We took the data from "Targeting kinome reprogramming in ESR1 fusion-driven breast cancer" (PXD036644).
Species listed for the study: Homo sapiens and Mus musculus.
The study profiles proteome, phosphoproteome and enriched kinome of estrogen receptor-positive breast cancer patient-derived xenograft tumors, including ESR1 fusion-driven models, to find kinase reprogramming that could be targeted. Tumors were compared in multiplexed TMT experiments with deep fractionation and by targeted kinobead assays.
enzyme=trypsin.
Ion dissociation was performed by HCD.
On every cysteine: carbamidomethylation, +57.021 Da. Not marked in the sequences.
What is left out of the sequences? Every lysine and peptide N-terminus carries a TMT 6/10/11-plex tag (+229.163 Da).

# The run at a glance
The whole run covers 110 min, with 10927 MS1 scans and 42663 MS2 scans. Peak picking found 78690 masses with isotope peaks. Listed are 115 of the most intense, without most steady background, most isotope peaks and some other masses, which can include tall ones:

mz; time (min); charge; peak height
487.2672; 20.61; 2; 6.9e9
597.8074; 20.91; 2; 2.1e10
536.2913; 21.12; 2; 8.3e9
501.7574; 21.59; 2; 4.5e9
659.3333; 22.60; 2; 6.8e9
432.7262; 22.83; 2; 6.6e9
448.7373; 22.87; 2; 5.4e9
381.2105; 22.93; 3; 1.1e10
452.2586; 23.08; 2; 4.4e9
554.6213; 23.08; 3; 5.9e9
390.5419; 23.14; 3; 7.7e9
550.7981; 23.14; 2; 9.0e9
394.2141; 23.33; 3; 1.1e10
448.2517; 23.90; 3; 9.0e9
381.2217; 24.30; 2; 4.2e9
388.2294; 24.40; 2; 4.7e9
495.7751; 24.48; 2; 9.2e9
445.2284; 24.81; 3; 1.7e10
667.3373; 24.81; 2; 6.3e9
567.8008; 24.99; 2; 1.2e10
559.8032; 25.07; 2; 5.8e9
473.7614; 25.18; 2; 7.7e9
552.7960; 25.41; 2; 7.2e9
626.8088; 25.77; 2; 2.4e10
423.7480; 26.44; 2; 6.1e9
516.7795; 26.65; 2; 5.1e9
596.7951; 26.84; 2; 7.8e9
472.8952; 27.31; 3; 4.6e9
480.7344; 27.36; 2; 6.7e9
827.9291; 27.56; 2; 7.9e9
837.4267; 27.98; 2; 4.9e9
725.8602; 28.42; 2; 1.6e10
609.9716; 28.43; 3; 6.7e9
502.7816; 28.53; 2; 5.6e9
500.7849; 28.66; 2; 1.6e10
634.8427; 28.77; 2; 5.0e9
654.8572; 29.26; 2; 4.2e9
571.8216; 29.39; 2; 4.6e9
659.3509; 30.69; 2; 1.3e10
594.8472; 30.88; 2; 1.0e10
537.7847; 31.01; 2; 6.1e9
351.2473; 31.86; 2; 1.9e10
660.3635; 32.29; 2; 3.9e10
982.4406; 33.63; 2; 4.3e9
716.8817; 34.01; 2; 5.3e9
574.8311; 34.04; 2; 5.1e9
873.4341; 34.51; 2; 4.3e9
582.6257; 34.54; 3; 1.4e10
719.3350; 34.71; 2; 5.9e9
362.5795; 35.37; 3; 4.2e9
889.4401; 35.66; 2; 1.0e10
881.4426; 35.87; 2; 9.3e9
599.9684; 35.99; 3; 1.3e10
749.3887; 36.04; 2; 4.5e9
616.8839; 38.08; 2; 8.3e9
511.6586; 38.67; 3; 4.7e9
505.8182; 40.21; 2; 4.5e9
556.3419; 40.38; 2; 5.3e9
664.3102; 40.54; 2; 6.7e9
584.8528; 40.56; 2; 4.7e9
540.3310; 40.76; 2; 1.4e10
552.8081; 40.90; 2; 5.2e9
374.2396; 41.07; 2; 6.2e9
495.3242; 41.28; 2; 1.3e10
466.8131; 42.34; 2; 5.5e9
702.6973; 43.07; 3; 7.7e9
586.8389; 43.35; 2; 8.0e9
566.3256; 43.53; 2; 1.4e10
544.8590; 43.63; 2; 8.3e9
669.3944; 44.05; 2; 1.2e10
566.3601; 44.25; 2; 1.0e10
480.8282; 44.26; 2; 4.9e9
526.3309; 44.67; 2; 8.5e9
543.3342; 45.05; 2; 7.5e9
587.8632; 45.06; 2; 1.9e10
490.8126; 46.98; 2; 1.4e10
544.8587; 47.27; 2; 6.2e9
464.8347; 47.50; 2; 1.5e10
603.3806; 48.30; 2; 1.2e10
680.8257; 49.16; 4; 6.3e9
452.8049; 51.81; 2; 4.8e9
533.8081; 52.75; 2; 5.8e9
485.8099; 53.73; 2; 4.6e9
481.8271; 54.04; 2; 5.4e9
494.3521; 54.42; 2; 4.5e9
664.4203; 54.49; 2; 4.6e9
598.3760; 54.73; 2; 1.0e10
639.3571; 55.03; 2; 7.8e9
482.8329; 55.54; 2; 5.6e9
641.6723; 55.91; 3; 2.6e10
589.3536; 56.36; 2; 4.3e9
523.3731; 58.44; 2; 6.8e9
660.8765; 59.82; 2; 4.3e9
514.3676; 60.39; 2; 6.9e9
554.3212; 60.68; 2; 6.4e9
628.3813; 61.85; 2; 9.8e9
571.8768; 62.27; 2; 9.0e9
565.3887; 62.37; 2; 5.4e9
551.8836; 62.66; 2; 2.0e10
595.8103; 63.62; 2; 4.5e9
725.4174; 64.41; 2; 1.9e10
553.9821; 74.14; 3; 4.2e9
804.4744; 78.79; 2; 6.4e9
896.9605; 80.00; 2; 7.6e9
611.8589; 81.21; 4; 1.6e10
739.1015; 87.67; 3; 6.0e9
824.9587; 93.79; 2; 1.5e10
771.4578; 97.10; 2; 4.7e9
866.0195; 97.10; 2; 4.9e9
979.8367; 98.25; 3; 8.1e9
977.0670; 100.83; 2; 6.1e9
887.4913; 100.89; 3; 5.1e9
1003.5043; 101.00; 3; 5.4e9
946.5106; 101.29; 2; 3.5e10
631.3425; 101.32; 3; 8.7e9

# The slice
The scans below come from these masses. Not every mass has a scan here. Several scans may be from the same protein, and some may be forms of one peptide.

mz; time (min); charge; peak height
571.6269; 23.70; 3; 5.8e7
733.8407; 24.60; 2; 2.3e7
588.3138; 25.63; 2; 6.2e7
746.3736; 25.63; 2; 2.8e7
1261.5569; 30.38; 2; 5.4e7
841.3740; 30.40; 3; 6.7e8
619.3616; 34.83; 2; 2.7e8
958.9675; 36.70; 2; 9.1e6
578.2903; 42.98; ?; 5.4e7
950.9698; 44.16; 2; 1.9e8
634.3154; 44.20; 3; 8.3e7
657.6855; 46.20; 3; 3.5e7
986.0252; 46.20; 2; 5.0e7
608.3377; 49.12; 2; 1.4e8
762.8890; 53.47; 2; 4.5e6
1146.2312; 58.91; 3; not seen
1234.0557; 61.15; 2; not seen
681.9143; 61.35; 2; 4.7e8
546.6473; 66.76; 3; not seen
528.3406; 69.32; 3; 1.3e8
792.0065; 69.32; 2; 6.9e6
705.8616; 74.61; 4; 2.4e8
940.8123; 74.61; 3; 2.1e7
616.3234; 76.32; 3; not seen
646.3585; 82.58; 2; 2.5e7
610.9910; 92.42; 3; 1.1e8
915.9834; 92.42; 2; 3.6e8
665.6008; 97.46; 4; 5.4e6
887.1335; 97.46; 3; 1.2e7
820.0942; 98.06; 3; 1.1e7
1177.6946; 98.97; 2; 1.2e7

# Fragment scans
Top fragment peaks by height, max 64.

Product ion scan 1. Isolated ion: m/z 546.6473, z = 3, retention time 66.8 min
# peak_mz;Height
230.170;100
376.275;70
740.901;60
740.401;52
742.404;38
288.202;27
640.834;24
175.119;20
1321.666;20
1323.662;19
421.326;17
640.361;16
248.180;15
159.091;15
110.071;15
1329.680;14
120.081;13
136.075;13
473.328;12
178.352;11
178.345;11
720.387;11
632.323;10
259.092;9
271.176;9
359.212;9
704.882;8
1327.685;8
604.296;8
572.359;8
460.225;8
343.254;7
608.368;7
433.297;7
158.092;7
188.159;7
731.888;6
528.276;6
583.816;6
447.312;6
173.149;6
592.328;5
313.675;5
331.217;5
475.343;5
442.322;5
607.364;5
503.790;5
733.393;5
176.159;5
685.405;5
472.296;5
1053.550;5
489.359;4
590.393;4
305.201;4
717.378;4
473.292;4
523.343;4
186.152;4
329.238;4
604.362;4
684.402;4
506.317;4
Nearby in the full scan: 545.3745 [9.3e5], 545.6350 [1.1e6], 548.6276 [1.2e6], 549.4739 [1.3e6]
Annotated peaks:
- y1, 376.28
- y3, 604.36
- y7, 1053.55
- y8^2+, 583.82
- y9^2+, 640.36
- b1, 359.21
- b2, 472.30
- y2-NH3, 473.29
- a1, 331.22
- cleaved tag, 230.17
Candidate sequences: {"ELLNLAENNK, carrying a sodium ion in place of a proton (+21.982 Da) at an undetermined site": "20%", "VCDLIM[+15.9949]TAIK": "10%"}
Different peptides fit this precursor.
Protein: Deoxyribonuclease TATDN1 (TATDN1, Q6P1N9), if the peptide is right

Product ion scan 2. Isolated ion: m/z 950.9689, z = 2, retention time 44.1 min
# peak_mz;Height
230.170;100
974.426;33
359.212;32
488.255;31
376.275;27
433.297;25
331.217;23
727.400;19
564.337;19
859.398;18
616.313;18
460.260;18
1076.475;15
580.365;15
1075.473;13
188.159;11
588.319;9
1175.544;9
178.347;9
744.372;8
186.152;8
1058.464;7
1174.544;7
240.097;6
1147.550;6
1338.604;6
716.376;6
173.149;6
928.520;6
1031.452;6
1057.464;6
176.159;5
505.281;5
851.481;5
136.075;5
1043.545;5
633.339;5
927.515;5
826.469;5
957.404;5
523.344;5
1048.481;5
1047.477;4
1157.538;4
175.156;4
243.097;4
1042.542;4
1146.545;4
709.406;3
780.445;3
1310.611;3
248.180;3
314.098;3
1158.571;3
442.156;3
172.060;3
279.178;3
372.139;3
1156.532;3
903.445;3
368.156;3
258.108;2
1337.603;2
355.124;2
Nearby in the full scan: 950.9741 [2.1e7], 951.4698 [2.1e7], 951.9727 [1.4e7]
Annotated peaks:
- y1, 376.28
- y2, 433.30
- y3, 564.34
- y4, 727.40
- y5, 826.47
- y6, 927.52
- y7, 1042.54
- b1, 359.21
- b2, 488.26
- b3, 616.31
- b4, 744.37
- b5, 859.40
- b6, 974.43
- b7, 1075.47
- b8, 1174.54
- b9, 1337.60
- b6-NH3, 957.40
- b7-H2O, 1057.46
- b8-H2O, 1156.53
- a1, 331.22
- a2, 460.26
- a3, 588.32
- a4, 716.38
- a7, 1047.48
- a8, 1146.55
- internal-EQ-H2O, 240.10
- internal-EQ, 258.11
- Imm-Y, 136.08
- cleaved tag, 230.17
- y6 M+1, 928.52
- a7 M+1, 1048.48
- b7-H2O M+1, 1058.46
- b7 M+1, 1076.48
- b8 M+1, 1175.54
Candidate sequences: {"EEQQDDTVYMGK": "99%"}
Protein: Dynactin subunit 1 (DCTN1, Q14203)

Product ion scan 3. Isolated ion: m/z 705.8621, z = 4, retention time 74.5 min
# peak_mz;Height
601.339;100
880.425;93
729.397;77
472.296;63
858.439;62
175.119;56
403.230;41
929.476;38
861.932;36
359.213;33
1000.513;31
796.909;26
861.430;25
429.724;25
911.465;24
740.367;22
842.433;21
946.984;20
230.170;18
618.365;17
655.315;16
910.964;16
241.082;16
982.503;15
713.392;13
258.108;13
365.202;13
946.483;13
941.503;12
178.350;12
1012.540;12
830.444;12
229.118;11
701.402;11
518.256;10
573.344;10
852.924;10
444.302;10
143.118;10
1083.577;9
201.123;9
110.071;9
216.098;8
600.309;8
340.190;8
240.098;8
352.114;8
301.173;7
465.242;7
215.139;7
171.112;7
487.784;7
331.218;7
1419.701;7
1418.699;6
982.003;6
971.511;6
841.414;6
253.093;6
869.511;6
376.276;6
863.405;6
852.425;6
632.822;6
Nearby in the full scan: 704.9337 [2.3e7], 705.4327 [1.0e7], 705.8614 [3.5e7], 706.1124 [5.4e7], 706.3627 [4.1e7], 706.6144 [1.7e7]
Annotated peaks:
- y1, 175.12
- y3, 403.23
- y4, 518.26
- y5, 655.32
- y7, 880.43
- y10^2+, 632.82
- y12^2+, 740.37
- y13^2+, 796.91
- y14^2+, 861.43
- y15^2+, 910.96
- y16^2+, 946.48
- y17^2+, 982.00
- b1, 359.21
- b2, 472.30
- b3, 601.34
- b4, 729.40
- b5, 858.44
- b6, 929.48
- b7, 1000.51
- y7-NH3, 863.41
- y14-H2O^2+, 852.43
- y14-NH3^2+, 852.92
- b5-NH3, 841.41
- b6-H2O, 911.47
- b7-H2O, 982.50
- a1, 331.22
- a2, 444.30
- a3, 573.34
- a4, 701.40
- a5, 830.44
- internal-AV-CO, 143.12
- internal-AV, 171.11
- internal-LS, 201.12
- internal-SQ, 216.10
- internal-VE, 229.12
- internal-EQ-H2O, 240.10
- internal-HD, 253.09
- internal-EQ, 258.11
- Imm-H, 110.07
- cleaved tag, 230.17
- y14^2+ M+1, 861.93
- y16^2+ M+1, 946.98
Candidate sequences: {"EIEQEAAVELSQLRDPQHDLDR": "99%"}
Protein: Cytochrome b-c1 complex subunit Rieske, mitochondrial (UQCRFS1, P47985)

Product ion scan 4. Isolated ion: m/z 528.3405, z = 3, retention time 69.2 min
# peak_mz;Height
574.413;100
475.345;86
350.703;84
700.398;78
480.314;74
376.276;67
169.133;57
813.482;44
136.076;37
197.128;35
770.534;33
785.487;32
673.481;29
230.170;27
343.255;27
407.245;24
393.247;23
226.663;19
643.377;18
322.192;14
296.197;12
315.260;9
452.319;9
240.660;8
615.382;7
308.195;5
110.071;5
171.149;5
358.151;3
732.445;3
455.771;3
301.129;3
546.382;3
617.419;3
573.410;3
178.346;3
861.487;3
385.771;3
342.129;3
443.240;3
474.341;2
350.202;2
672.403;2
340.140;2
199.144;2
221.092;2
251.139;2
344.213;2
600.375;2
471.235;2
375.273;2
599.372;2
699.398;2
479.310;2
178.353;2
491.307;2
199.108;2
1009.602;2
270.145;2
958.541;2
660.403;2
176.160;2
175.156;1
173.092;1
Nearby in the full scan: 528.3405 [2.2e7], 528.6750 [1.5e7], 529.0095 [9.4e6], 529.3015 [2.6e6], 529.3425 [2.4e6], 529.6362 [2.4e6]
Annotated peaks:
- y1, 376.28
- y2, 475.35
- y3, 574.41
- y4, 673.48
- y5, 770.53
- y5^2+, 385.77
- b1, 343.26
- b2, 480.31
- b2^2+, 240.66
- b3, 643.38
- b3^2+, 322.19
- b4, 700.40
- b4^2+, 350.70
- b5, 813.48
- b5^2+, 407.25
- b6^2+, 455.77
- b7, 1009.60
- a1, 315.26
- a2, 452.32
- a3, 615.38
- a4, 672.40
- a5, 785.49
- internal-PV-CO, 169.13
- internal-VV-CO, 171.15
- internal-PV, 197.13
- internal-VV, 199.14
- internal-YG, 221.09
- internal-PVV, 296.20
- internal-HY, 301.13
- internal-HYG, 358.15
- internal-HYGL, 471.24
- Imm-H, 110.07
- Imm-Y, 136.08
- cleaved tag, 230.17
Candidate sequences: {"LHYGLPVVVK": "99%"}
Protein: Catenin beta-1 (CTNNB1, P35222)

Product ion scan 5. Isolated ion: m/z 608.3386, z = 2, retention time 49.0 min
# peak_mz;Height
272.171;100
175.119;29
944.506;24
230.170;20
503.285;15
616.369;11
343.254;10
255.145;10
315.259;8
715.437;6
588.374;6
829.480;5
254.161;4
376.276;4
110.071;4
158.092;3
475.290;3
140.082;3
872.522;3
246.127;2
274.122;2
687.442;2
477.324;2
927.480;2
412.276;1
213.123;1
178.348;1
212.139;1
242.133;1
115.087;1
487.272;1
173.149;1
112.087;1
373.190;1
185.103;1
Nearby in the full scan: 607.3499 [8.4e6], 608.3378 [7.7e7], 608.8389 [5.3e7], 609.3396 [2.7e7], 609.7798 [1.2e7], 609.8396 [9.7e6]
Annotated peaks:
- y1, 175.12
- y2, 272.17
- b1, 343.25
- b2, 503.29
- b3, 616.37
- b4, 715.44
- b5, 829.48
- b6, 944.51
- y1-NH3, 158.09
- y2-H2O, 254.16
- y2-NH3, 255.15
- b6-NH3, 927.48
- a1, 315.26
- a2, 475.29
- a3, 588.37
- a4, 687.44
- internal-CL-CO, 246.13
- internal-CL, 274.12
- internal-CLV, 373.19
- Imm-R-NH3, 112.09
- cleaved tag, 230.17
Candidate sequences: {"ICLVNDPR": "99%"}
Protein: Bleomycin hydrolase (BLMH, Q13867)

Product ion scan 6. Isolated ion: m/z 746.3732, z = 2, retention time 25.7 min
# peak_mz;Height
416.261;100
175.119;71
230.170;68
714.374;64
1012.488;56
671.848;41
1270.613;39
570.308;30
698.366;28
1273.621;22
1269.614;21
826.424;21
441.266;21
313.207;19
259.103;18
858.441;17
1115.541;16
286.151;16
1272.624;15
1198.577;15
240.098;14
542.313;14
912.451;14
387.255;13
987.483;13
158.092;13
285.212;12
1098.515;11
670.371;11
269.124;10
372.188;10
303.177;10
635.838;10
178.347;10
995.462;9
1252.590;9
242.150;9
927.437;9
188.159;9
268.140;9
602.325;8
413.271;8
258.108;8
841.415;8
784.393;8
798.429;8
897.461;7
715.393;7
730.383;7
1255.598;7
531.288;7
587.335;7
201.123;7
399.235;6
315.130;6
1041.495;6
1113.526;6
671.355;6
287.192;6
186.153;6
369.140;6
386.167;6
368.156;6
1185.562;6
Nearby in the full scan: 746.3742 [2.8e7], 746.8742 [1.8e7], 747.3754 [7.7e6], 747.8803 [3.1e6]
Annotated peaks:
- y1, 175.12
- y2, 303.18
- y3, 416.26
- y4, 531.29
- y5, 602.33
- y6, 730.38
- y7, 858.44
- y8, 987.48
- y9, 1115.54
- y1-NH3, 158.09
- y2-NH3, 286.15
- y3-NH3, 399.24
- y7-NH3, 841.42
- y9-NH3, 1098.52
- b2-CH4SO, 441.27
- b3-CH4SO, 570.31
- b4-CH4SO, 698.37
- b5-CH4SO, 826.42
- b6-CH4SO, 897.46
- b7-CH4SO, 1012.49
- p-CH4SO^2+, 714.37
- internal-QAD, 315.13
- internal-QEQ-H2O, 368.16
- internal-QEQ, 386.17
- cleaved tag, 230.17
Candidate sequences: {"M[+15.9949]QEQQADLQR": "99%"}
Protein: Dynactin subunit 1 (DCTN1, Q14203)

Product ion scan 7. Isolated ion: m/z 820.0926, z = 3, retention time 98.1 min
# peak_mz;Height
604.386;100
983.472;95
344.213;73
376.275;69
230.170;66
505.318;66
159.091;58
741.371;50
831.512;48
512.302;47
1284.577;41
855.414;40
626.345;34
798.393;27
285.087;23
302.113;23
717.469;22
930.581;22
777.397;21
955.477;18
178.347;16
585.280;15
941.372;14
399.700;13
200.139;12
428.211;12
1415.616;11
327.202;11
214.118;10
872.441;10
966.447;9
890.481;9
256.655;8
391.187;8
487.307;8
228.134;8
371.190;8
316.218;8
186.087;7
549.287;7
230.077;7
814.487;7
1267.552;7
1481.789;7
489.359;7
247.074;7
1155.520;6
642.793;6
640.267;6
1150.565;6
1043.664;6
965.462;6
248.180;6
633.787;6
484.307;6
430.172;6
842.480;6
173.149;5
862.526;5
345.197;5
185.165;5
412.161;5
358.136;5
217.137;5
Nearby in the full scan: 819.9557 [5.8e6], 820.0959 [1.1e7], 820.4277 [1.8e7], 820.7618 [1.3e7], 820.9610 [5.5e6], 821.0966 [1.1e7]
Annotated peaks:
- y1, 376.28
- y2, 505.32
- y3, 604.39
- y4, 717.47
- y5, 831.51
- y6, 930.58
- y7, 1043.66
- b1, 344.21
- b3, 512.30
- b4, 626.35
- b5, 741.37
- b6, 798.39
- b7, 855.41
- b8, 983.47
- b10, 1284.58
- b11, 1415.62
- y2-H2O, 487.31
- y5-NH3, 814.49
- b8-H2O, 965.46
- b8-NH3, 966.45
- b10-NH3, 1267.55
- a1, 316.22
- a3, 484.31
- a8, 955.48
- internal-AN, 186.09
- internal-NI-CO, 200.14
- internal-VN, 214.12
- internal-NI, 228.13
- internal-ND, 230.08
- internal-DM, 247.07
- internal-WD, 302.11
- internal-LVN, 327.20
- internal-ANDG, 358.14
- internal-QWD, 430.17
- Imm-W, 159.09
- cleaved tag, 230.17
Candidate sequences: {"NPANDGGQWDMLVNIVEK": "99%"}
Protein: Bleomycin hydrolase (BLMH, Q13867)

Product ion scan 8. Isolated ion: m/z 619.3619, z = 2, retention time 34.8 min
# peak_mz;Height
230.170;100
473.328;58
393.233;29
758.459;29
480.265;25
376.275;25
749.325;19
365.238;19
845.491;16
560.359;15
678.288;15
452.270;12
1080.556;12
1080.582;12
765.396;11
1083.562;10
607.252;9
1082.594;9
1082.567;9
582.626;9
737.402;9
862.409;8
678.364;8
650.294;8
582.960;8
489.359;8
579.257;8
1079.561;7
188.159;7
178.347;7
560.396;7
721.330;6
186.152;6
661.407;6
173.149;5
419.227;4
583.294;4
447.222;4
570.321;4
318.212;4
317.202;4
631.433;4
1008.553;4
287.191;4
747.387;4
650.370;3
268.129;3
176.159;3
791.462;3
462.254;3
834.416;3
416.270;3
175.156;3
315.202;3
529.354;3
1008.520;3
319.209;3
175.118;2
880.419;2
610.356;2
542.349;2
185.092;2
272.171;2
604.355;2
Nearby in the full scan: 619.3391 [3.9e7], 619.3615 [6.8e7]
Annotated peaks:
- y1, 376.28
- y2, 473.33
- y3, 560.36
- y4, 661.41
- y5, 758.46
- y6, 845.49
- b1, 393.23
- b2, 480.27
- b4, 678.36
- b5, 765.40
- y3-H2O, 542.35
- b2-H2O, 462.25
- b5-H2O, 747.39
- a1, 365.24
- a2, 452.27
- a4, 650.37
- a5, 737.40
- p-H2O^2+, 610.36
- internal-SP, 185.09
- cleaved tag, 230.17
Candidate sequences: {"YSPTSPK": "99%"}
Protein: DNA-directed RNA polymerase II subunit RPB1 (Polr2a, P08775, Mus musculus)
Probably mixed in: GCCAALK (2+, m/z 619.34): b2 447.22, y2 489.36, y3 560.40, b3 607.25, y4 631.43, b4 678.29, b5 749.33, y5 791.46, b6 862.41

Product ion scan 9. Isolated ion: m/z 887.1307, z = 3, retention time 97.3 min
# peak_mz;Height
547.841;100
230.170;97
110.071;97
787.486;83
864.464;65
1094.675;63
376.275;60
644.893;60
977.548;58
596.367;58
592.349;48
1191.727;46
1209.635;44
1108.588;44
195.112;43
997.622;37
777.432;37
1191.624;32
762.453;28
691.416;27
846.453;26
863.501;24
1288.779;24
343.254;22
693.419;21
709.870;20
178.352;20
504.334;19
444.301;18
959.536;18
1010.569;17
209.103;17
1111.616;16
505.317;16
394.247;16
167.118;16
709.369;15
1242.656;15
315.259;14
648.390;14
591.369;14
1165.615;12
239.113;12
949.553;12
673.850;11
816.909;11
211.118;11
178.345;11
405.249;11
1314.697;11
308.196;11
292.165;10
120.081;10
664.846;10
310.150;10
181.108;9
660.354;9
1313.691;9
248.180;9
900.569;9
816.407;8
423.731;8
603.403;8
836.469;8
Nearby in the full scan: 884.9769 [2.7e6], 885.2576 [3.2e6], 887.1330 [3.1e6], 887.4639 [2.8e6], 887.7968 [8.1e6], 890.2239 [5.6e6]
Annotated peaks:
- y1, 376.28
- y2, 505.32
- y3, 592.35
- y4, 691.42
- y5, 762.45
- y6, 863.50
- y7, 1010.57
- y8, 1111.62
- y9, 1242.66
- y10, 1313.69
- b1, 343.25
- b2, 444.30
- b3, 591.37
- b4, 648.39
- b5, 777.43
- b6, 864.46
- b7, 977.55
- b8, 1108.59
- b9, 1209.64
- b10^2+, 673.85
- b11^2+, 709.37
- b6-H2O, 846.45
- b7-H2O, 959.54
- b9-H2O, 1191.62
- b10-H2O^2+, 664.85
- b13-H2O^2+, 816.41
- a1, 315.26
- a6, 836.47
- a7, 949.55
- internal-HA-CO, 181.11
- internal-HA, 209.10
- internal-TH-CO, 211.12
- internal-TH, 239.11
- internal-THA, 310.15
- Imm-H, 110.07
- Imm-F, 120.08
- cleaved tag, 230.17
- b11^2+ M+1, 709.87
- b13-H2O^2+ M+1, 816.91
- y10 M+1, 1314.70
Candidate sequences: {"LTFGESLMTHAMTFTAVSEK": "99%"}
Protein: Bleomycin hydrolase (BLMH, Q13867)

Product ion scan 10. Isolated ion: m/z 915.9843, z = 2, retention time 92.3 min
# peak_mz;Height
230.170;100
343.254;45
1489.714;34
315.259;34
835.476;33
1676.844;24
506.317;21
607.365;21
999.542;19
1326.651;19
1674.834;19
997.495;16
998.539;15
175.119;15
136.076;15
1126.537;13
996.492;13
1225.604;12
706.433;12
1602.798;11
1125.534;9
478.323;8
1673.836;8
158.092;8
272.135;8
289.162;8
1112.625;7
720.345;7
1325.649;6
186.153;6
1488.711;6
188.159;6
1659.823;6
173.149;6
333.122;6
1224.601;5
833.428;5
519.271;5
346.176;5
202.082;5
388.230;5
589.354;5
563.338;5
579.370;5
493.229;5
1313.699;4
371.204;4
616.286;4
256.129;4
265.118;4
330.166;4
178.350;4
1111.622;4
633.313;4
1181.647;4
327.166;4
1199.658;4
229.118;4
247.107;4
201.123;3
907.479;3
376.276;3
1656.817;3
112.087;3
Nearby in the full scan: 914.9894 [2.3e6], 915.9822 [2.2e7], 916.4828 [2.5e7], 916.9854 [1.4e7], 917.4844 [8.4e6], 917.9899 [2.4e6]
Annotated peaks:
- y1, 175.12
- y3, 289.16
- y4, 388.23
- y5, 519.27
- y6, 633.31
- y7, 720.35
- y8, 833.43
- y9, 996.49
- y10, 1125.53
- y11, 1224.60
- y12, 1325.65
- y13, 1488.71
- b1, 343.25
- b2, 506.32
- b3, 607.37
- b4, 706.43
- b5, 835.48
- b6, 998.54
- b7, 1111.62
- y1-NH3, 158.09
- y3-NH3, 272.14
- y4-NH3, 371.20
- y6-NH3, 616.29
- b3-H2O, 589.35
- a1, 315.26
- a2, 478.32
- a3, 579.37
- p-NH3^2+, 907.48
- internal-TV, 201.12
- internal-SN, 202.08
- internal-VE, 229.12
- internal-YT-H2O, 247.11
- internal-YT, 265.12
- internal-TVE, 330.17
- internal-SNM, 333.12
- internal-YTVE, 493.23
- Imm-R-NH3, 112.09
- Imm-Y, 136.08
- cleaved tag, 230.17
- y9 M+1, 997.50
Candidate sequences: {"LYTVEYLSNMVGGR": "99%"}
Protein: Bleomycin hydrolase (BLMH, Q13867)

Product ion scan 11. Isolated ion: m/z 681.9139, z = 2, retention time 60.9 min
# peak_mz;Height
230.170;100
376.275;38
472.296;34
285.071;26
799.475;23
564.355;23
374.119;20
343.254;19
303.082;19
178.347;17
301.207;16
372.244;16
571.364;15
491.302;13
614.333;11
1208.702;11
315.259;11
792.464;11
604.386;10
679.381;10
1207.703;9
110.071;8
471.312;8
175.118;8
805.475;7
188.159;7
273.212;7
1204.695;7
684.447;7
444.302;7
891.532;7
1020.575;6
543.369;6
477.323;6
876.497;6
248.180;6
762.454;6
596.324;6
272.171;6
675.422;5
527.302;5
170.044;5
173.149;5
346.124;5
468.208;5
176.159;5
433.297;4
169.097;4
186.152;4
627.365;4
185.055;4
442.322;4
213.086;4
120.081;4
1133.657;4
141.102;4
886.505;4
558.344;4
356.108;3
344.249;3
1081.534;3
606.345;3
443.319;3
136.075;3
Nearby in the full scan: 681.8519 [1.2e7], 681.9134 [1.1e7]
Annotated peaks:
- y1, 376.28
- y2, 477.32
- y3, 564.36
- y4, 679.38
- y5, 792.46
- y6, 891.53
- y7, 1020.58
- b1, 343.25
- b2, 472.30
- b3, 571.36
- b4, 684.45
- b5, 799.48
- b6, 886.51
- a1, 315.26
- a2, 444.30
- a3, 543.37
- cleaved tag, 230.17
Candidate sequences: {"LEVLDSTK": "99%"}
Protein: Cytochrome b-c1 complex subunit Rieske, mitochondrial (UQCRFS1, P47985) (or a close relative)

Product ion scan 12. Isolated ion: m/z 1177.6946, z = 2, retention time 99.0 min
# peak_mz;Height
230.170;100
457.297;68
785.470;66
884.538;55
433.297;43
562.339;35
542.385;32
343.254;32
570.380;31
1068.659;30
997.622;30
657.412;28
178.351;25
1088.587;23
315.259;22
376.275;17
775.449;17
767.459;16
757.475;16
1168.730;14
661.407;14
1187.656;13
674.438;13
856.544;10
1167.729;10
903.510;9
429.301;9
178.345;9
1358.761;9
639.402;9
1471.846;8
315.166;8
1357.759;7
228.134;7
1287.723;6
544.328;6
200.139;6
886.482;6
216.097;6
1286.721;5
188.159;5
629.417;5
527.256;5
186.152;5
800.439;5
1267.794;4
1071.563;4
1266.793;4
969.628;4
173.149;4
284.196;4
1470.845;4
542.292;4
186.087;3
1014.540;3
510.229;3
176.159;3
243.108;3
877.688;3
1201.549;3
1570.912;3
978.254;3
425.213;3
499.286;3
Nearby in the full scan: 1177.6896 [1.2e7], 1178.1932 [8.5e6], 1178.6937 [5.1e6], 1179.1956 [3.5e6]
Annotated peaks:
- y1, 376.28
- y2, 433.30
- y3, 562.34
- y4, 661.41
- y5, 775.45
- y6, 903.51
- y8, 1088.59
- y9, 1187.66
- y10, 1286.72
- y11, 1357.76
- y12, 1470.85
- b1, 343.25
- b2, 457.30
- b3, 570.38
- b4, 657.41
- b5, 785.47
- b6, 884.54
- b7, 997.62
- b8, 1068.66
- b9, 1167.73
- b10, 1266.79
- y3-H2O, 544.33
- y6-NH3, 886.48
- y7-NH3, 1014.54
- y8-NH3, 1071.56
- b4-H2O, 639.40
- b5-H2O, 767.46
- a1, 315.26
- a2, 429.30
- a3, 542.39
- a4, 629.42
- a5, 757.48
- a6, 856.54
- a7, 969.63
- internal-GQ, 186.09
- internal-NI-CO, 200.14
- internal-SQ, 216.10
- internal-NI, 228.13
- internal-QN, 243.11
- internal-VIA, 284.20
- internal-NIS, 315.17
- cleaved tag, 230.17
- b9 M+1, 1168.73
- b10 M+1, 1267.79
- y10 M+1, 1287.72
- y11 M+1, 1358.76
Candidate sequences: {"INISQVIAVVGQQNVEGK": "99%"}
Protein: DNA-directed RNA polymerase II subunit RPB1 (Polr2a, P08775, Mus musculus)

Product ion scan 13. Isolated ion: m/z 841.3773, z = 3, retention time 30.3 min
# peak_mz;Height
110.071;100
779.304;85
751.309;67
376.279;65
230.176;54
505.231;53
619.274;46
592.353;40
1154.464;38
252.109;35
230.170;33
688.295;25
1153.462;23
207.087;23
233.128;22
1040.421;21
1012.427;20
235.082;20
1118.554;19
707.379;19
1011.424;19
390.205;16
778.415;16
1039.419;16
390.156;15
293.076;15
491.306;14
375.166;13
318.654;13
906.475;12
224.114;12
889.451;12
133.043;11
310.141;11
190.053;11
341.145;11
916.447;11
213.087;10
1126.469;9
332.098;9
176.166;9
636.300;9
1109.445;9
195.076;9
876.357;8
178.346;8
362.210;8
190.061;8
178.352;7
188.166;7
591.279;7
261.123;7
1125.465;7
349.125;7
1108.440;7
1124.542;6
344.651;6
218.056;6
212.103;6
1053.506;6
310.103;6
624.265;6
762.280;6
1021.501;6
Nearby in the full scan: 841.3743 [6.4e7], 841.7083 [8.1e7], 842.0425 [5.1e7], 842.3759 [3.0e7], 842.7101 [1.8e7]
Annotated peaks:
- y1, 376.28
- y2, 491.31
- y3, 592.35
- y4, 707.38
- y5, 778.42
- y6, 906.48
- y7, 1021.50
- y8, 1118.55
- b1, 390.21
- b2, 505.23
- b3, 619.27
- b4, 779.30
- b5, 876.36
- b6, 1039.42
- b7, 1153.46
- b10^2+, 751.31
- y6-NH3, 889.45
- b4-NH3, 762.28
- a1, 362.21
- a3, 591.28
- a6, 1011.42
- a7, 1125.47
- internal-NP, 212.10
- internal-PD, 213.09
- internal-NH-CO, 224.11
- internal-PY-CO, 233.13
- internal-NH, 252.11
- internal-PY, 261.12
- internal-PDQ, 341.15
- internal-PYN, 375.17
- Imm-H, 110.07
- Imm-C(cam), 133.04
- cleaved tag, 230.17
- a6 M+1, 1012.43
Candidate sequences: {"CDNCPYNHNPDQADTDK": "90%"}
Protein: Thrombospondin-1 (Thbs1, P35441, Mus musculus)

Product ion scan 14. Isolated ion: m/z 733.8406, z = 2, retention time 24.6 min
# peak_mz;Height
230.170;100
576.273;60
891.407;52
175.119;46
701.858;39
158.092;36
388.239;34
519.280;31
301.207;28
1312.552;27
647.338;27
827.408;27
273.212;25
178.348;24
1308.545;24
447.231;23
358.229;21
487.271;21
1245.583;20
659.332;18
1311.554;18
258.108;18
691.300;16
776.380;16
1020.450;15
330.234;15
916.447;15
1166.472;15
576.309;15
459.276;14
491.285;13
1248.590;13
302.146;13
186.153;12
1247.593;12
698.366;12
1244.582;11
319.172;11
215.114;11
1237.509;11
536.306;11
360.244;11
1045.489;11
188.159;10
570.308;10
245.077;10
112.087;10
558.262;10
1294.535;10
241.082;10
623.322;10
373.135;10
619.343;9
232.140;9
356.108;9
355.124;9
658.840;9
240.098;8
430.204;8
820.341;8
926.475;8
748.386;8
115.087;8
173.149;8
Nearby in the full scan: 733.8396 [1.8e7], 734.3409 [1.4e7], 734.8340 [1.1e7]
Annotated peaks:
- y1, 175.12
- y2, 232.14
- y3, 319.17
- y4, 447.23
- y5, 576.27
- y6, 691.30
- y7, 820.34
- y10, 1166.47
- b1, 301.21
- b2, 388.24
- b3, 519.28
- b4, 647.34
- b5, 776.38
- b6, 891.41
- b7, 1020.45
- y1-NH3, 158.09
- y2-NH3, 215.11
- y3-NH3, 302.15
- y4-NH3, 430.20
- y5-H2O, 558.26
- a1, 273.21
- a2, 360.24
- a3, 491.29
- a4, 619.34
- a5, 748.39
- internal-QE-H2O, 240.10
- internal-ED, 245.08
- internal-QE, 258.11
- internal-QED-H2O, 355.12
- internal-QED, 373.14
- Imm-R-NH3, 112.09
- cleaved tag, 230.17
Candidate sequences: {"ASMQEDEQSGR": "99%"}
Protein: Vesicle-trafficking protein SEC22b (SEC22B, O75396)

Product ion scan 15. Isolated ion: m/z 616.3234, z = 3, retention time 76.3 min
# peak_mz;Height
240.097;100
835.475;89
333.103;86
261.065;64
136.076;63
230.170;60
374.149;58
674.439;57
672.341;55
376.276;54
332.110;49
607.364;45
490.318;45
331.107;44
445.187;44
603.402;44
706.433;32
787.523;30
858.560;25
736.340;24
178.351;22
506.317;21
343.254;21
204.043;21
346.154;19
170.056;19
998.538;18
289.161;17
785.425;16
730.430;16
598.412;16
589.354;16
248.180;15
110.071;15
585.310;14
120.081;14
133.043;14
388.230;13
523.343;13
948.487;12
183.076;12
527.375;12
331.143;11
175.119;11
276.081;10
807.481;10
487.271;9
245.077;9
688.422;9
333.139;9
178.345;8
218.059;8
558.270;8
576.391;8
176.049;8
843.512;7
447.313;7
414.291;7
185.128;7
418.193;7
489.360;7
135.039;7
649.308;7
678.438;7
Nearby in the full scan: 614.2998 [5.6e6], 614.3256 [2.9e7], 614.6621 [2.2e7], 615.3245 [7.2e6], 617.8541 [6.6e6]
Compared with scan 10, the neutral mass is about 15.99 Da heavier. The peaks in common include scan 10's b2, b3, b4, b5, b6, y1, y3 and y4. Moved by the same mass: that scan's y6 to 649.31, y7 to 736.34.
Annotated peaks:
- y1, 175.12
- y3, 289.16
- y4, 388.23
- y6, 649.31
- y7, 736.34
- b1, 343.25
- b2, 506.32
- b3, 607.36
- b4, 706.43
- b5, 835.48
- b6, 998.54
- y6-CH4SO, 585.31
- y7-CH4SO, 672.34
- y8-CH4SO, 785.43
- y9-CH4SO, 948.49
- b3-H2O, 589.35
- b4-H2O, 688.42
- a4, 678.44
- a5, 807.48
- Imm-Y, 136.08
- cleaved tag, 230.17
Candidate sequences: {"LYTVEYLSNM[+15.9949]VGGR": "99%"}
Protein: Bleomycin hydrolase (BLMH, Q13867)

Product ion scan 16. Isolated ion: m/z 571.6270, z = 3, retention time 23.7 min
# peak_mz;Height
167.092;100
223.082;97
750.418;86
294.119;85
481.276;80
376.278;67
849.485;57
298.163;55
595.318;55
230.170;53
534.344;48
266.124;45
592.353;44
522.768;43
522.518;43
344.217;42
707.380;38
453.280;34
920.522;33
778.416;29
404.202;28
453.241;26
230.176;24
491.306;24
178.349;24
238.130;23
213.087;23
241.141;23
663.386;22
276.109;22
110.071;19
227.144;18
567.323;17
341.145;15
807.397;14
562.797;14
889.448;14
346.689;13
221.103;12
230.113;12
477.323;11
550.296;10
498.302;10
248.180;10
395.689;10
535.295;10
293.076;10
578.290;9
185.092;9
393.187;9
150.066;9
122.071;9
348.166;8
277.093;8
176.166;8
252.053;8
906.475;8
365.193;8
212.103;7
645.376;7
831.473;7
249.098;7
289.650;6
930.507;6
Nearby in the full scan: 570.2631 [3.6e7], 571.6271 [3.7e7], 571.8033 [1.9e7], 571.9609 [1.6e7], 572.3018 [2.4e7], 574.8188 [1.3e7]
Compared with scan 13, this peptide measures about 809.25 Da lighter. The peaks in common include scan 13's y1, y2, y3, y4, y5 and y6. Moved by the same mass, divided by the ion's charge: that scan's b7 to 344.22 (b1 here), b10^2+ to 346.69 (b4^2+ here).
Annotated peaks:
- y1, 376.28
- y2, 491.31
- y3, 592.35
- y4, 707.38
- y5, 778.42
- y6, 906.48
- b1, 344.22
- b2, 481.28
- b2^2+, 241.14
- b3, 595.32
- b3^2+, 298.16
- b4^2+, 346.69
- b5, 807.40
- b5^2+, 404.20
- y6-NH3, 889.45
- b3-NH3, 578.29
- b3-NH3^2+, 289.65
- b5-NH3^2+, 395.69
- a2, 453.28
- a3, 567.32
- internal-PDQ, 341.15
- Imm-H, 110.07
- cleaved tag, 230.17
Candidate sequences: {"NHNPDQADTDK": "99%"}
Protein: Thrombospondin-1 (Thbs1, P35441, Mus musculus)

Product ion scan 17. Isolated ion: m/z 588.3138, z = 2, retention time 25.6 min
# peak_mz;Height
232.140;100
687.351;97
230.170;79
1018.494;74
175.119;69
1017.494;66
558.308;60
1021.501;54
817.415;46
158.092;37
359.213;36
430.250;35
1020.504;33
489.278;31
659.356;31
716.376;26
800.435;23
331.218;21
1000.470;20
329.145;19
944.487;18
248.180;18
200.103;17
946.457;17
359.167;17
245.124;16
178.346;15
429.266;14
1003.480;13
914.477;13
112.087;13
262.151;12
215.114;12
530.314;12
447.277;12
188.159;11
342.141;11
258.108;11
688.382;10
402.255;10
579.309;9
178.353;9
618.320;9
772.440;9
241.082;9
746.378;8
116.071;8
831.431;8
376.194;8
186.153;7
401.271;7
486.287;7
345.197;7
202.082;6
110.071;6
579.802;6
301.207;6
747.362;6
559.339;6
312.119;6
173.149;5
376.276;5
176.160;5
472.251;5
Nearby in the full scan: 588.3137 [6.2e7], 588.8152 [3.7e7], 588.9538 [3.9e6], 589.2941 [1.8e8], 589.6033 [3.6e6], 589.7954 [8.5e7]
Annotated peaks:
- y1, 175.12
- y2, 262.15
- y3, 376.19
- y4, 489.28
- y5, 618.32
- y6, 746.38
- y7, 817.42
- b1, 359.21
- b2, 430.25
- b3, 558.31
- b4, 687.35
- b5, 800.44
- b6, 914.48
- y1-NH3, 158.09
- y2-NH3, 245.12
- y3-NH3, 359.17
- y4-NH3, 472.25
- a1, 331.22
- a2, 402.26
- a3, 530.31
- a4, 659.36
- a5, 772.44
- p-H2O^2+, 579.31
- p-NH3^2+, 579.80
- internal-AQ, 200.10
- internal-NS, 202.08
- internal-QE, 258.11
- internal-AQE, 329.15
- Imm-R-NH3, 112.09
- cleaved tag, 230.17
Candidate sequences: {"EAQELNSR": "99%"}
Protein: Laminin subunit alpha-5 (LAMA5, O15230)

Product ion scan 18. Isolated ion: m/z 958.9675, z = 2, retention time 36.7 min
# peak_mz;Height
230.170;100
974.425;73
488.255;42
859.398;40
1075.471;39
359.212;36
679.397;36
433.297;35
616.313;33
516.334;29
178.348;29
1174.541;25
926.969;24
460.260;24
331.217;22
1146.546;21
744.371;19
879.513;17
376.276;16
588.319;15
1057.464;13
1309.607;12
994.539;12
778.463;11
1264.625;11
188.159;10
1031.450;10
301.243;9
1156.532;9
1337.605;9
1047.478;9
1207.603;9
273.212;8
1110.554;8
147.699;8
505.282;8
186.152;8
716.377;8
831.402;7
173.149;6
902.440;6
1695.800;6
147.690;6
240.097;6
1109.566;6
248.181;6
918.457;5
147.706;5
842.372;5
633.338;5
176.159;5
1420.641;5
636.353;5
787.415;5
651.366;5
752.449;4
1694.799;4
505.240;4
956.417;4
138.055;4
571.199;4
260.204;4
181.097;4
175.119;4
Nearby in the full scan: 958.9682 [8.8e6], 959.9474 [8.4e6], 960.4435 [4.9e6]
Against scan 2, the neutral mass is about 16.00 Da heavier. Recurring here: scan 2's b4, b5, b6, b7, b8, b9, y1 and y2.
Annotated peaks:
- y1, 376.28
- y2, 433.30
- b1, 359.21
- b2, 488.26
- b3, 616.31
- b4, 744.37
- b5, 859.40
- b6, 974.43
- b7, 1075.47
- b8, 1174.54
- b9, 1337.61
- y3-CH4SO, 516.33
- y4-CH4SO, 679.40
- y5-CH4SO, 778.46
- y6-CH4SO, 879.51
- y7-CH4SO, 994.54
- y8-CH4SO, 1109.57
- b5-NH3, 842.37
- b6-H2O, 956.42
- b7-H2O, 1057.46
- b8-H2O, 1156.53
- b10-CH4SO, 1420.64
- a1, 331.22
- a2, 460.26
- a3, 588.32
- a4, 716.38
- a5, 831.40
- a7, 1047.48
- a8, 1146.55
- a9, 1309.61
- p-CH4SO^2+, 926.97
- cleaved tag, 230.17
Candidate sequences: {"EEQQDDTVYM[+15.9949]GK": "99%"}
Protein: Dynactin subunit 1 (DCTN1, Q14203)

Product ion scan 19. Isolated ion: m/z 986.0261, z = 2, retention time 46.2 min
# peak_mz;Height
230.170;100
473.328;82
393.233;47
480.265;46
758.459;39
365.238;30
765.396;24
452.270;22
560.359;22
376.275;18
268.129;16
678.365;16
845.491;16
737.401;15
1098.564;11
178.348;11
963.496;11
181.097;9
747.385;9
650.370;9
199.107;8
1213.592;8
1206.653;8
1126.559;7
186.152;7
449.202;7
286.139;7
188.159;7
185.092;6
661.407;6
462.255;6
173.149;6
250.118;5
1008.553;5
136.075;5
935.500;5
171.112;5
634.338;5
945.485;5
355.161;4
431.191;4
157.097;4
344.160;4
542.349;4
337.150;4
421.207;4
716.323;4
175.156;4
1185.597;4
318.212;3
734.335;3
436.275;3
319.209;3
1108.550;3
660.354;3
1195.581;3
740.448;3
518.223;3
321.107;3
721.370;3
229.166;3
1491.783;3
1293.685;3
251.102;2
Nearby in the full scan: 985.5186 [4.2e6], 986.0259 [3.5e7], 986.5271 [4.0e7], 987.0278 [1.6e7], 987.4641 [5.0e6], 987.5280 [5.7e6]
Compared with scan 8, this peptide measures about 733.33 Da heavier. The peaks in common include that scan's b4, b5, y1, y2, y3, y4, y5 and y6.
Annotated peaks:
- y1, 376.28
- y2, 473.33
- y3, 560.36
- y4, 661.41
- y5, 758.46
- y6, 845.49
- y7, 1008.55
- y9, 1206.65
- y10, 1293.69
- y12, 1491.78
- b1, 393.23
- b2, 480.27
- b4, 678.37
- b5, 765.40
- b7, 963.50
- b8, 1126.56
- b9, 1213.59
- y3-H2O, 542.35
- y5-H2O, 740.45
- b2-H2O, 462.26
- b4-H2O, 660.35
- b5-H2O, 747.39
- b7-H2O, 945.49
- b8-H2O, 1108.55
- b9-H2O, 1195.58
- a1, 365.24
- a2, 452.27
- a4, 650.37
- a5, 737.40
- a7, 935.50
- a8, 1098.56
- a9, 1185.60
- internal-SP-CO, 157.10
- internal-PT-CO, 171.11
- internal-PT-H2O, 181.10
- internal-SP, 185.09
- internal-PT, 199.11
- internal-YS, 251.10
- internal-SPT-H2O, 268.13
- internal-SPT, 286.14
- internal-SPTY, 449.20
- Imm-Y, 136.08
- cleaved tag, 230.17
Candidate sequences: {"YSPTSPTYSPTSPK": "99%"}
Protein: DNA-directed RNA polymerase II subunit RPB1 (Polr2a, P08775, Mus musculus)

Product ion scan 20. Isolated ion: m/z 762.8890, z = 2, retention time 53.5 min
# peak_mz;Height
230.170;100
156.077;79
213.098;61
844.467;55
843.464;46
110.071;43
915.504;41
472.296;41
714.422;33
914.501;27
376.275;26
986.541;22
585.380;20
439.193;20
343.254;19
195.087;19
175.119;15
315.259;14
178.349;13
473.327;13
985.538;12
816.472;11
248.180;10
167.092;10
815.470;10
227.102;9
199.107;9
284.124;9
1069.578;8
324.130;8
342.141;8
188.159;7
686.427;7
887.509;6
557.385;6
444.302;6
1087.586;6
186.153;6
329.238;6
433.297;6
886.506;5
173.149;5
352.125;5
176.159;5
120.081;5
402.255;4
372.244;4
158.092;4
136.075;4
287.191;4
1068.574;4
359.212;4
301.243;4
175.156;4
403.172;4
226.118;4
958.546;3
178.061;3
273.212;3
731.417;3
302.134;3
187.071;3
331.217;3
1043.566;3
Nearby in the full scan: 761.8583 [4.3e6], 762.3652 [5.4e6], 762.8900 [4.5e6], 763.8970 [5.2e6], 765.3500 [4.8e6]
Annotated peaks:
- y1, 156.08
- y2, 213.10
- y3, 342.14
- y4, 439.19
- b1, 343.25
- b2, 472.30
- b3, 585.38
- b4, 714.42
- b5, 843.46
- b6, 914.50
- b7, 985.54
- y2-H2O, 195.09
- y3-H2O, 324.13
- b8-H2O, 1068.57
- a1, 315.26
- a2, 444.30
- a3, 557.39
- a4, 686.43
- a5, 815.47
- a6, 886.51
- internal-EG, 187.07
- internal-TP, 199.11
- internal-PE, 227.10
- internal-PEG, 284.12
- Imm-H, 110.07
- cleaved tag, 230.17
Candidate sequences: {"LELEEAATPEGH": "99%"}
Protein: Laminin subunit alpha-5 (LAMA5, O15230)

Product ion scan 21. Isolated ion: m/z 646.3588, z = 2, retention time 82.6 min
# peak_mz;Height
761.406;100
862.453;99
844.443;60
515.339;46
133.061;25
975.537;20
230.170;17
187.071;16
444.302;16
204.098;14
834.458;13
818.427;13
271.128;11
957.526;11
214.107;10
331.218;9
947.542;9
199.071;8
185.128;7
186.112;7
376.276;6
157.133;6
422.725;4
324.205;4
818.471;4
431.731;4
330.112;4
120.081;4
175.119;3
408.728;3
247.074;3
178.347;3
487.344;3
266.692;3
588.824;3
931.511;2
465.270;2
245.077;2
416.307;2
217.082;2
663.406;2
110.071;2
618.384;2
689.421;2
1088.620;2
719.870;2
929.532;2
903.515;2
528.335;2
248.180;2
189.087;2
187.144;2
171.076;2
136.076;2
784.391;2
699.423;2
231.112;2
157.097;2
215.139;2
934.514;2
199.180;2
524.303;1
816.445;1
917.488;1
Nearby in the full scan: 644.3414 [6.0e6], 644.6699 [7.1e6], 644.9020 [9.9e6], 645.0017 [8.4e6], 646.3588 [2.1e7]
Annotated peaks:
- y1, 133.06
- y2, 204.10
- b1, 331.22
- b2, 444.30
- b3, 515.34
- b5, 761.41
- b6, 862.45
- b7, 975.54
- b8, 1088.62
- y2-NH3, 187.07
- b6-H2O, 844.44
- b7-H2O, 957.53
- a2, 416.31
- a3, 487.34
- a6, 834.46
- a7, 947.54
- internal-LA-CO, 157.13
- internal-LA, 185.13
- internal-TI-CO, 187.14
- internal-DT-CO, 189.09
- internal-DT-H2O, 199.07
- internal-TI, 215.14
- internal-DT, 217.08
- internal-MD, 247.07
- cleaved tag, 230.17
Candidate sequences: {"TLAMDTILAN": "99%"}
Protein: Glucosamine-6-phosphate deaminase 2 (GNPDA2, Q8TDQ7) (or a close relative)

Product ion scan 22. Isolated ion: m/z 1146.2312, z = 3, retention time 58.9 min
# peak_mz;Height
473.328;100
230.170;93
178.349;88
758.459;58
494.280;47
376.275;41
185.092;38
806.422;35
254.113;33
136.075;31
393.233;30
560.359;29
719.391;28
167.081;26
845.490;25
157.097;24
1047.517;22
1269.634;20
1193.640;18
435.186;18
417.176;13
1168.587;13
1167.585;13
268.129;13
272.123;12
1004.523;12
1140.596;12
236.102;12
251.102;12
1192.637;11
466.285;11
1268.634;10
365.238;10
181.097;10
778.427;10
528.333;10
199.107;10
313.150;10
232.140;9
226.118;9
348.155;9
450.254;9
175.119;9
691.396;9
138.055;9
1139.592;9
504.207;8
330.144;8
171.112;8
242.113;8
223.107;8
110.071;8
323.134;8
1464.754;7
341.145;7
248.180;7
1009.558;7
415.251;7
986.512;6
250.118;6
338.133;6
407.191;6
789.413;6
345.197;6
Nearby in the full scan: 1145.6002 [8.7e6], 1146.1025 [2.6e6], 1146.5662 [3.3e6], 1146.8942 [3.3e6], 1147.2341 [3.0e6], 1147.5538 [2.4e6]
Relative to scan 8, the neutral mass is about 2198.96 Da heavier. The peaks in common include scan 8's b1, y1, y2, y3, y5 and y6.
Annotated peaks:
- y1, 376.28
- y2, 473.33
- y3, 560.36
- y5, 758.46
- y6, 845.49
- y9, 1192.64
- b1, 393.23
- b2, 494.28
- b4, 719.39
- b5, 806.42
- b7, 1004.52
- b8, 1167.59
- b9, 1268.63
- b7-H2O, 986.51
- a1, 365.24
- a2, 466.29
- a4, 691.40
- a5, 778.43
- a8, 1139.59
- internal-SP-CO, 157.10
- internal-SP-H2O, 167.08
- internal-TP-CO, 171.11
- internal-TP-H2O, 181.10
- internal-SP, 185.09
- internal-TP, 199.11
- internal-SY-CO, 223.11
- internal-PQ, 226.12
- internal-SY, 251.10
- internal-PSS-H2O, 254.11
- internal-PSS, 272.12
- internal-PQS, 313.15
- internal-PSY-H2O, 330.14
- internal-SYS, 338.13
- internal-PSY, 348.16
- internal-SPSY, 435.19
- Imm-Y, 136.08
- cleaved tag, 230.17
- a8 M+1, 1140.60
- b8 M+1, 1168.59
Candidate sequences: {"YTPQSPTYTPSSPSYSPSSPSYSPTSPK": "90%"}
Protein: DNA-directed RNA polymerase II subunit RPB1 (Polr2a, P08775, Mus musculus)

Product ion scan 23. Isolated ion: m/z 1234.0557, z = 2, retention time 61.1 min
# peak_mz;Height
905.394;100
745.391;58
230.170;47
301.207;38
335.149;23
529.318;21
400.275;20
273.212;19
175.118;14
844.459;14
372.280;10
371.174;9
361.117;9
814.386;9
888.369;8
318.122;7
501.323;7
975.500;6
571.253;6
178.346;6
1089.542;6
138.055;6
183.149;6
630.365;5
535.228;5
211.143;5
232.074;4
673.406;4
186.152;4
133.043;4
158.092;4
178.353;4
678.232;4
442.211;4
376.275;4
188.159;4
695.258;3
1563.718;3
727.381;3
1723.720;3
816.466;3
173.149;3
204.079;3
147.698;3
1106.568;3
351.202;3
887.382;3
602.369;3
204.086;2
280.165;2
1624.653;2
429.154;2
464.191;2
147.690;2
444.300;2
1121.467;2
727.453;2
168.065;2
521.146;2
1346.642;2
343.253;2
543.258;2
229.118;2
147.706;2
Annotated peaks:
- y1, 175.12
- y2, 335.15
- y3, 464.19
- y4, 535.23
- y5, 695.26
- y7, 905.39
- y9, 1121.47
- b1, 301.21
- b2, 400.28
- b3, 529.32
- b4, 630.37
- b5, 745.39
- b6, 844.46
- b7, 975.50
- b8, 1089.54
- b10, 1346.64
- y1-NH3, 158.09
- y2-NH3, 318.12
- y5-NH3, 678.23
- y7-H2O, 887.38
- y7-NH3, 888.37
- b5-H2O, 727.38
- a1, 273.21
- a2, 372.28
- a3, 501.32
- a4, 602.37
- a6, 816.47
- internal-PL-CO, 183.15
- internal-CA-CO, 204.08
- internal-PL, 211.14
- internal-VE, 229.12
- internal-CA, 232.07
- internal-CAE, 361.12
- internal-PLC, 371.17
- internal-PLCA, 442.21
- internal-CAEC, 521.15
- internal-PLCAE, 571.25
- Imm-C(cam), 133.04
- cleaved tag, 230.17
Candidate sequences: {"AVETDVMNQETDPLCAECR": "99%"}
Protein: Pseudouridylate synthase RPUSD2 (RPUSD2, Q8IZ73)

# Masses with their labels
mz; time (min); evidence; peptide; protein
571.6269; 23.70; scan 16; NHNPDQADTDK; Thbs1
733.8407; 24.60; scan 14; ASMQEDEQSGR; SEC22B
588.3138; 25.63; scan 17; EAQELNSR; LAMA5
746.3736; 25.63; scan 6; M[+15.9949]QEQQADLQR; DCTN1
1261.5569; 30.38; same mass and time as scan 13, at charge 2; CDNCPYNHNPDQADTDK; Thbs1
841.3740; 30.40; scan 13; CDNCPYNHNPDQADTDK; Thbs1
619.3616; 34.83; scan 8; YSPTSPK; Polr2a
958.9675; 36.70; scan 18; EEQQDDTVYM[+15.9949]GK; DCTN1
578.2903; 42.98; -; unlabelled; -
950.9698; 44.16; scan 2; EEQQDDTVYMGK; DCTN1
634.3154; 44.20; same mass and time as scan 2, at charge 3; EEQQDDTVYMGK; DCTN1
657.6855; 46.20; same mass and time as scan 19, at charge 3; YSPTSPTYSPTSPK; Polr2a
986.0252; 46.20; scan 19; YSPTSPTYSPTSPK; Polr2a
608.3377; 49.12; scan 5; ICLVNDPR; BLMH
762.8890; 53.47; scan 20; LELEEAATPEGH; LAMA5
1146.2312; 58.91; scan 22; YTPQSPTYTPSSPSYSPSSPSYSPTSPK; Polr2a
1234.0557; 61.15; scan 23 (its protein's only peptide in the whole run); AVETDVMNQETDPLCAECR; RPUSD2 (rests on one peptide)
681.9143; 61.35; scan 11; LEVLDSTK; UQCRFS1 (or a close relative)
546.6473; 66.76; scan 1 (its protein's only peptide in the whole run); ELLNLAENNK with a sodium ion in place of a proton (+21.982 Da); the site is not settled (only a guess); TATDN1, if the peptide is right (rests on one peptide)
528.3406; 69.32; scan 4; LHYGLPVVVK; CTNNB1
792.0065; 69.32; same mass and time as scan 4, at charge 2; LHYGLPVVVK; CTNNB1
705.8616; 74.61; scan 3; EIEQEAAVELSQLRDPQHDLDR; UQCRFS1
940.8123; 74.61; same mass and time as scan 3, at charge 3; EIEQEAAVELSQLRDPQHDLDR; UQCRFS1
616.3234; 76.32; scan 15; LYTVEYLSNM[+15.9949]VGGR; BLMH
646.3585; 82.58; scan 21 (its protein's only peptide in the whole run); TLAMDTILAN; GNPDA2 (or a close relative) (rests on one peptide)
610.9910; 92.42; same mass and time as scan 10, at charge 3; LYTVEYLSNMVGGR; BLMH
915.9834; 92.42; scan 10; LYTVEYLSNMVGGR; BLMH
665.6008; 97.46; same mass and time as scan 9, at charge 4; LTFGESLMTHAMTFTAVSEK; BLMH
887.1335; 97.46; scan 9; LTFGESLMTHAMTFTAVSEK; BLMH
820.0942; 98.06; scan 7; NPANDGGQWDMLVNIVEK; BLMH
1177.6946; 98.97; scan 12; INISQVIAVVGQQNVEGK; Polr2a

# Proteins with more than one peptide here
- Scans 2, 6 and 18: 2 peptides of Dynactin subunit 1 (DCTN1, Q14203). These scans cover residues 265-274 and 1236-1247 of its 1278 residues.
- Scans 3 and 11: 2 peptides of Cytochrome b-c1 complex subunit Rieske, mitochondrial (UQCRFS1, P47985). These scans cover residues 94-101 and 183-204 of its 274 residues. 1 of the peptides could also come from a close relative.
- Scans 5, 7, 9, 10 and 15: 4 peptides of Bleomycin hydrolase (BLMH, Q13867). These scans cover residues 139-156, 268-275, 283-296 and 363-382 of its 455 residues.
- Scans 8, 12, 19 and 22: 4 peptides of DNA-directed RNA polymerase II subunit RPB1 (Polr2a, P08775, Mus musculus). These scans cover residues 779-796, 1811-1838 and 1909-1922 of its 1970 residues.
- Scans 13 and 16: 2 peptides of Thrombospondin-1 (Thbs1, P35441, Mus musculus). These scans cover residues 774-790 of its 1170 residues.
- Scans 17 and 20: 2 peptides of Laminin subunit alpha-5 (LAMA5, O15230). These scans cover residues 876-887 and 2397-2404 of its 3695 residues.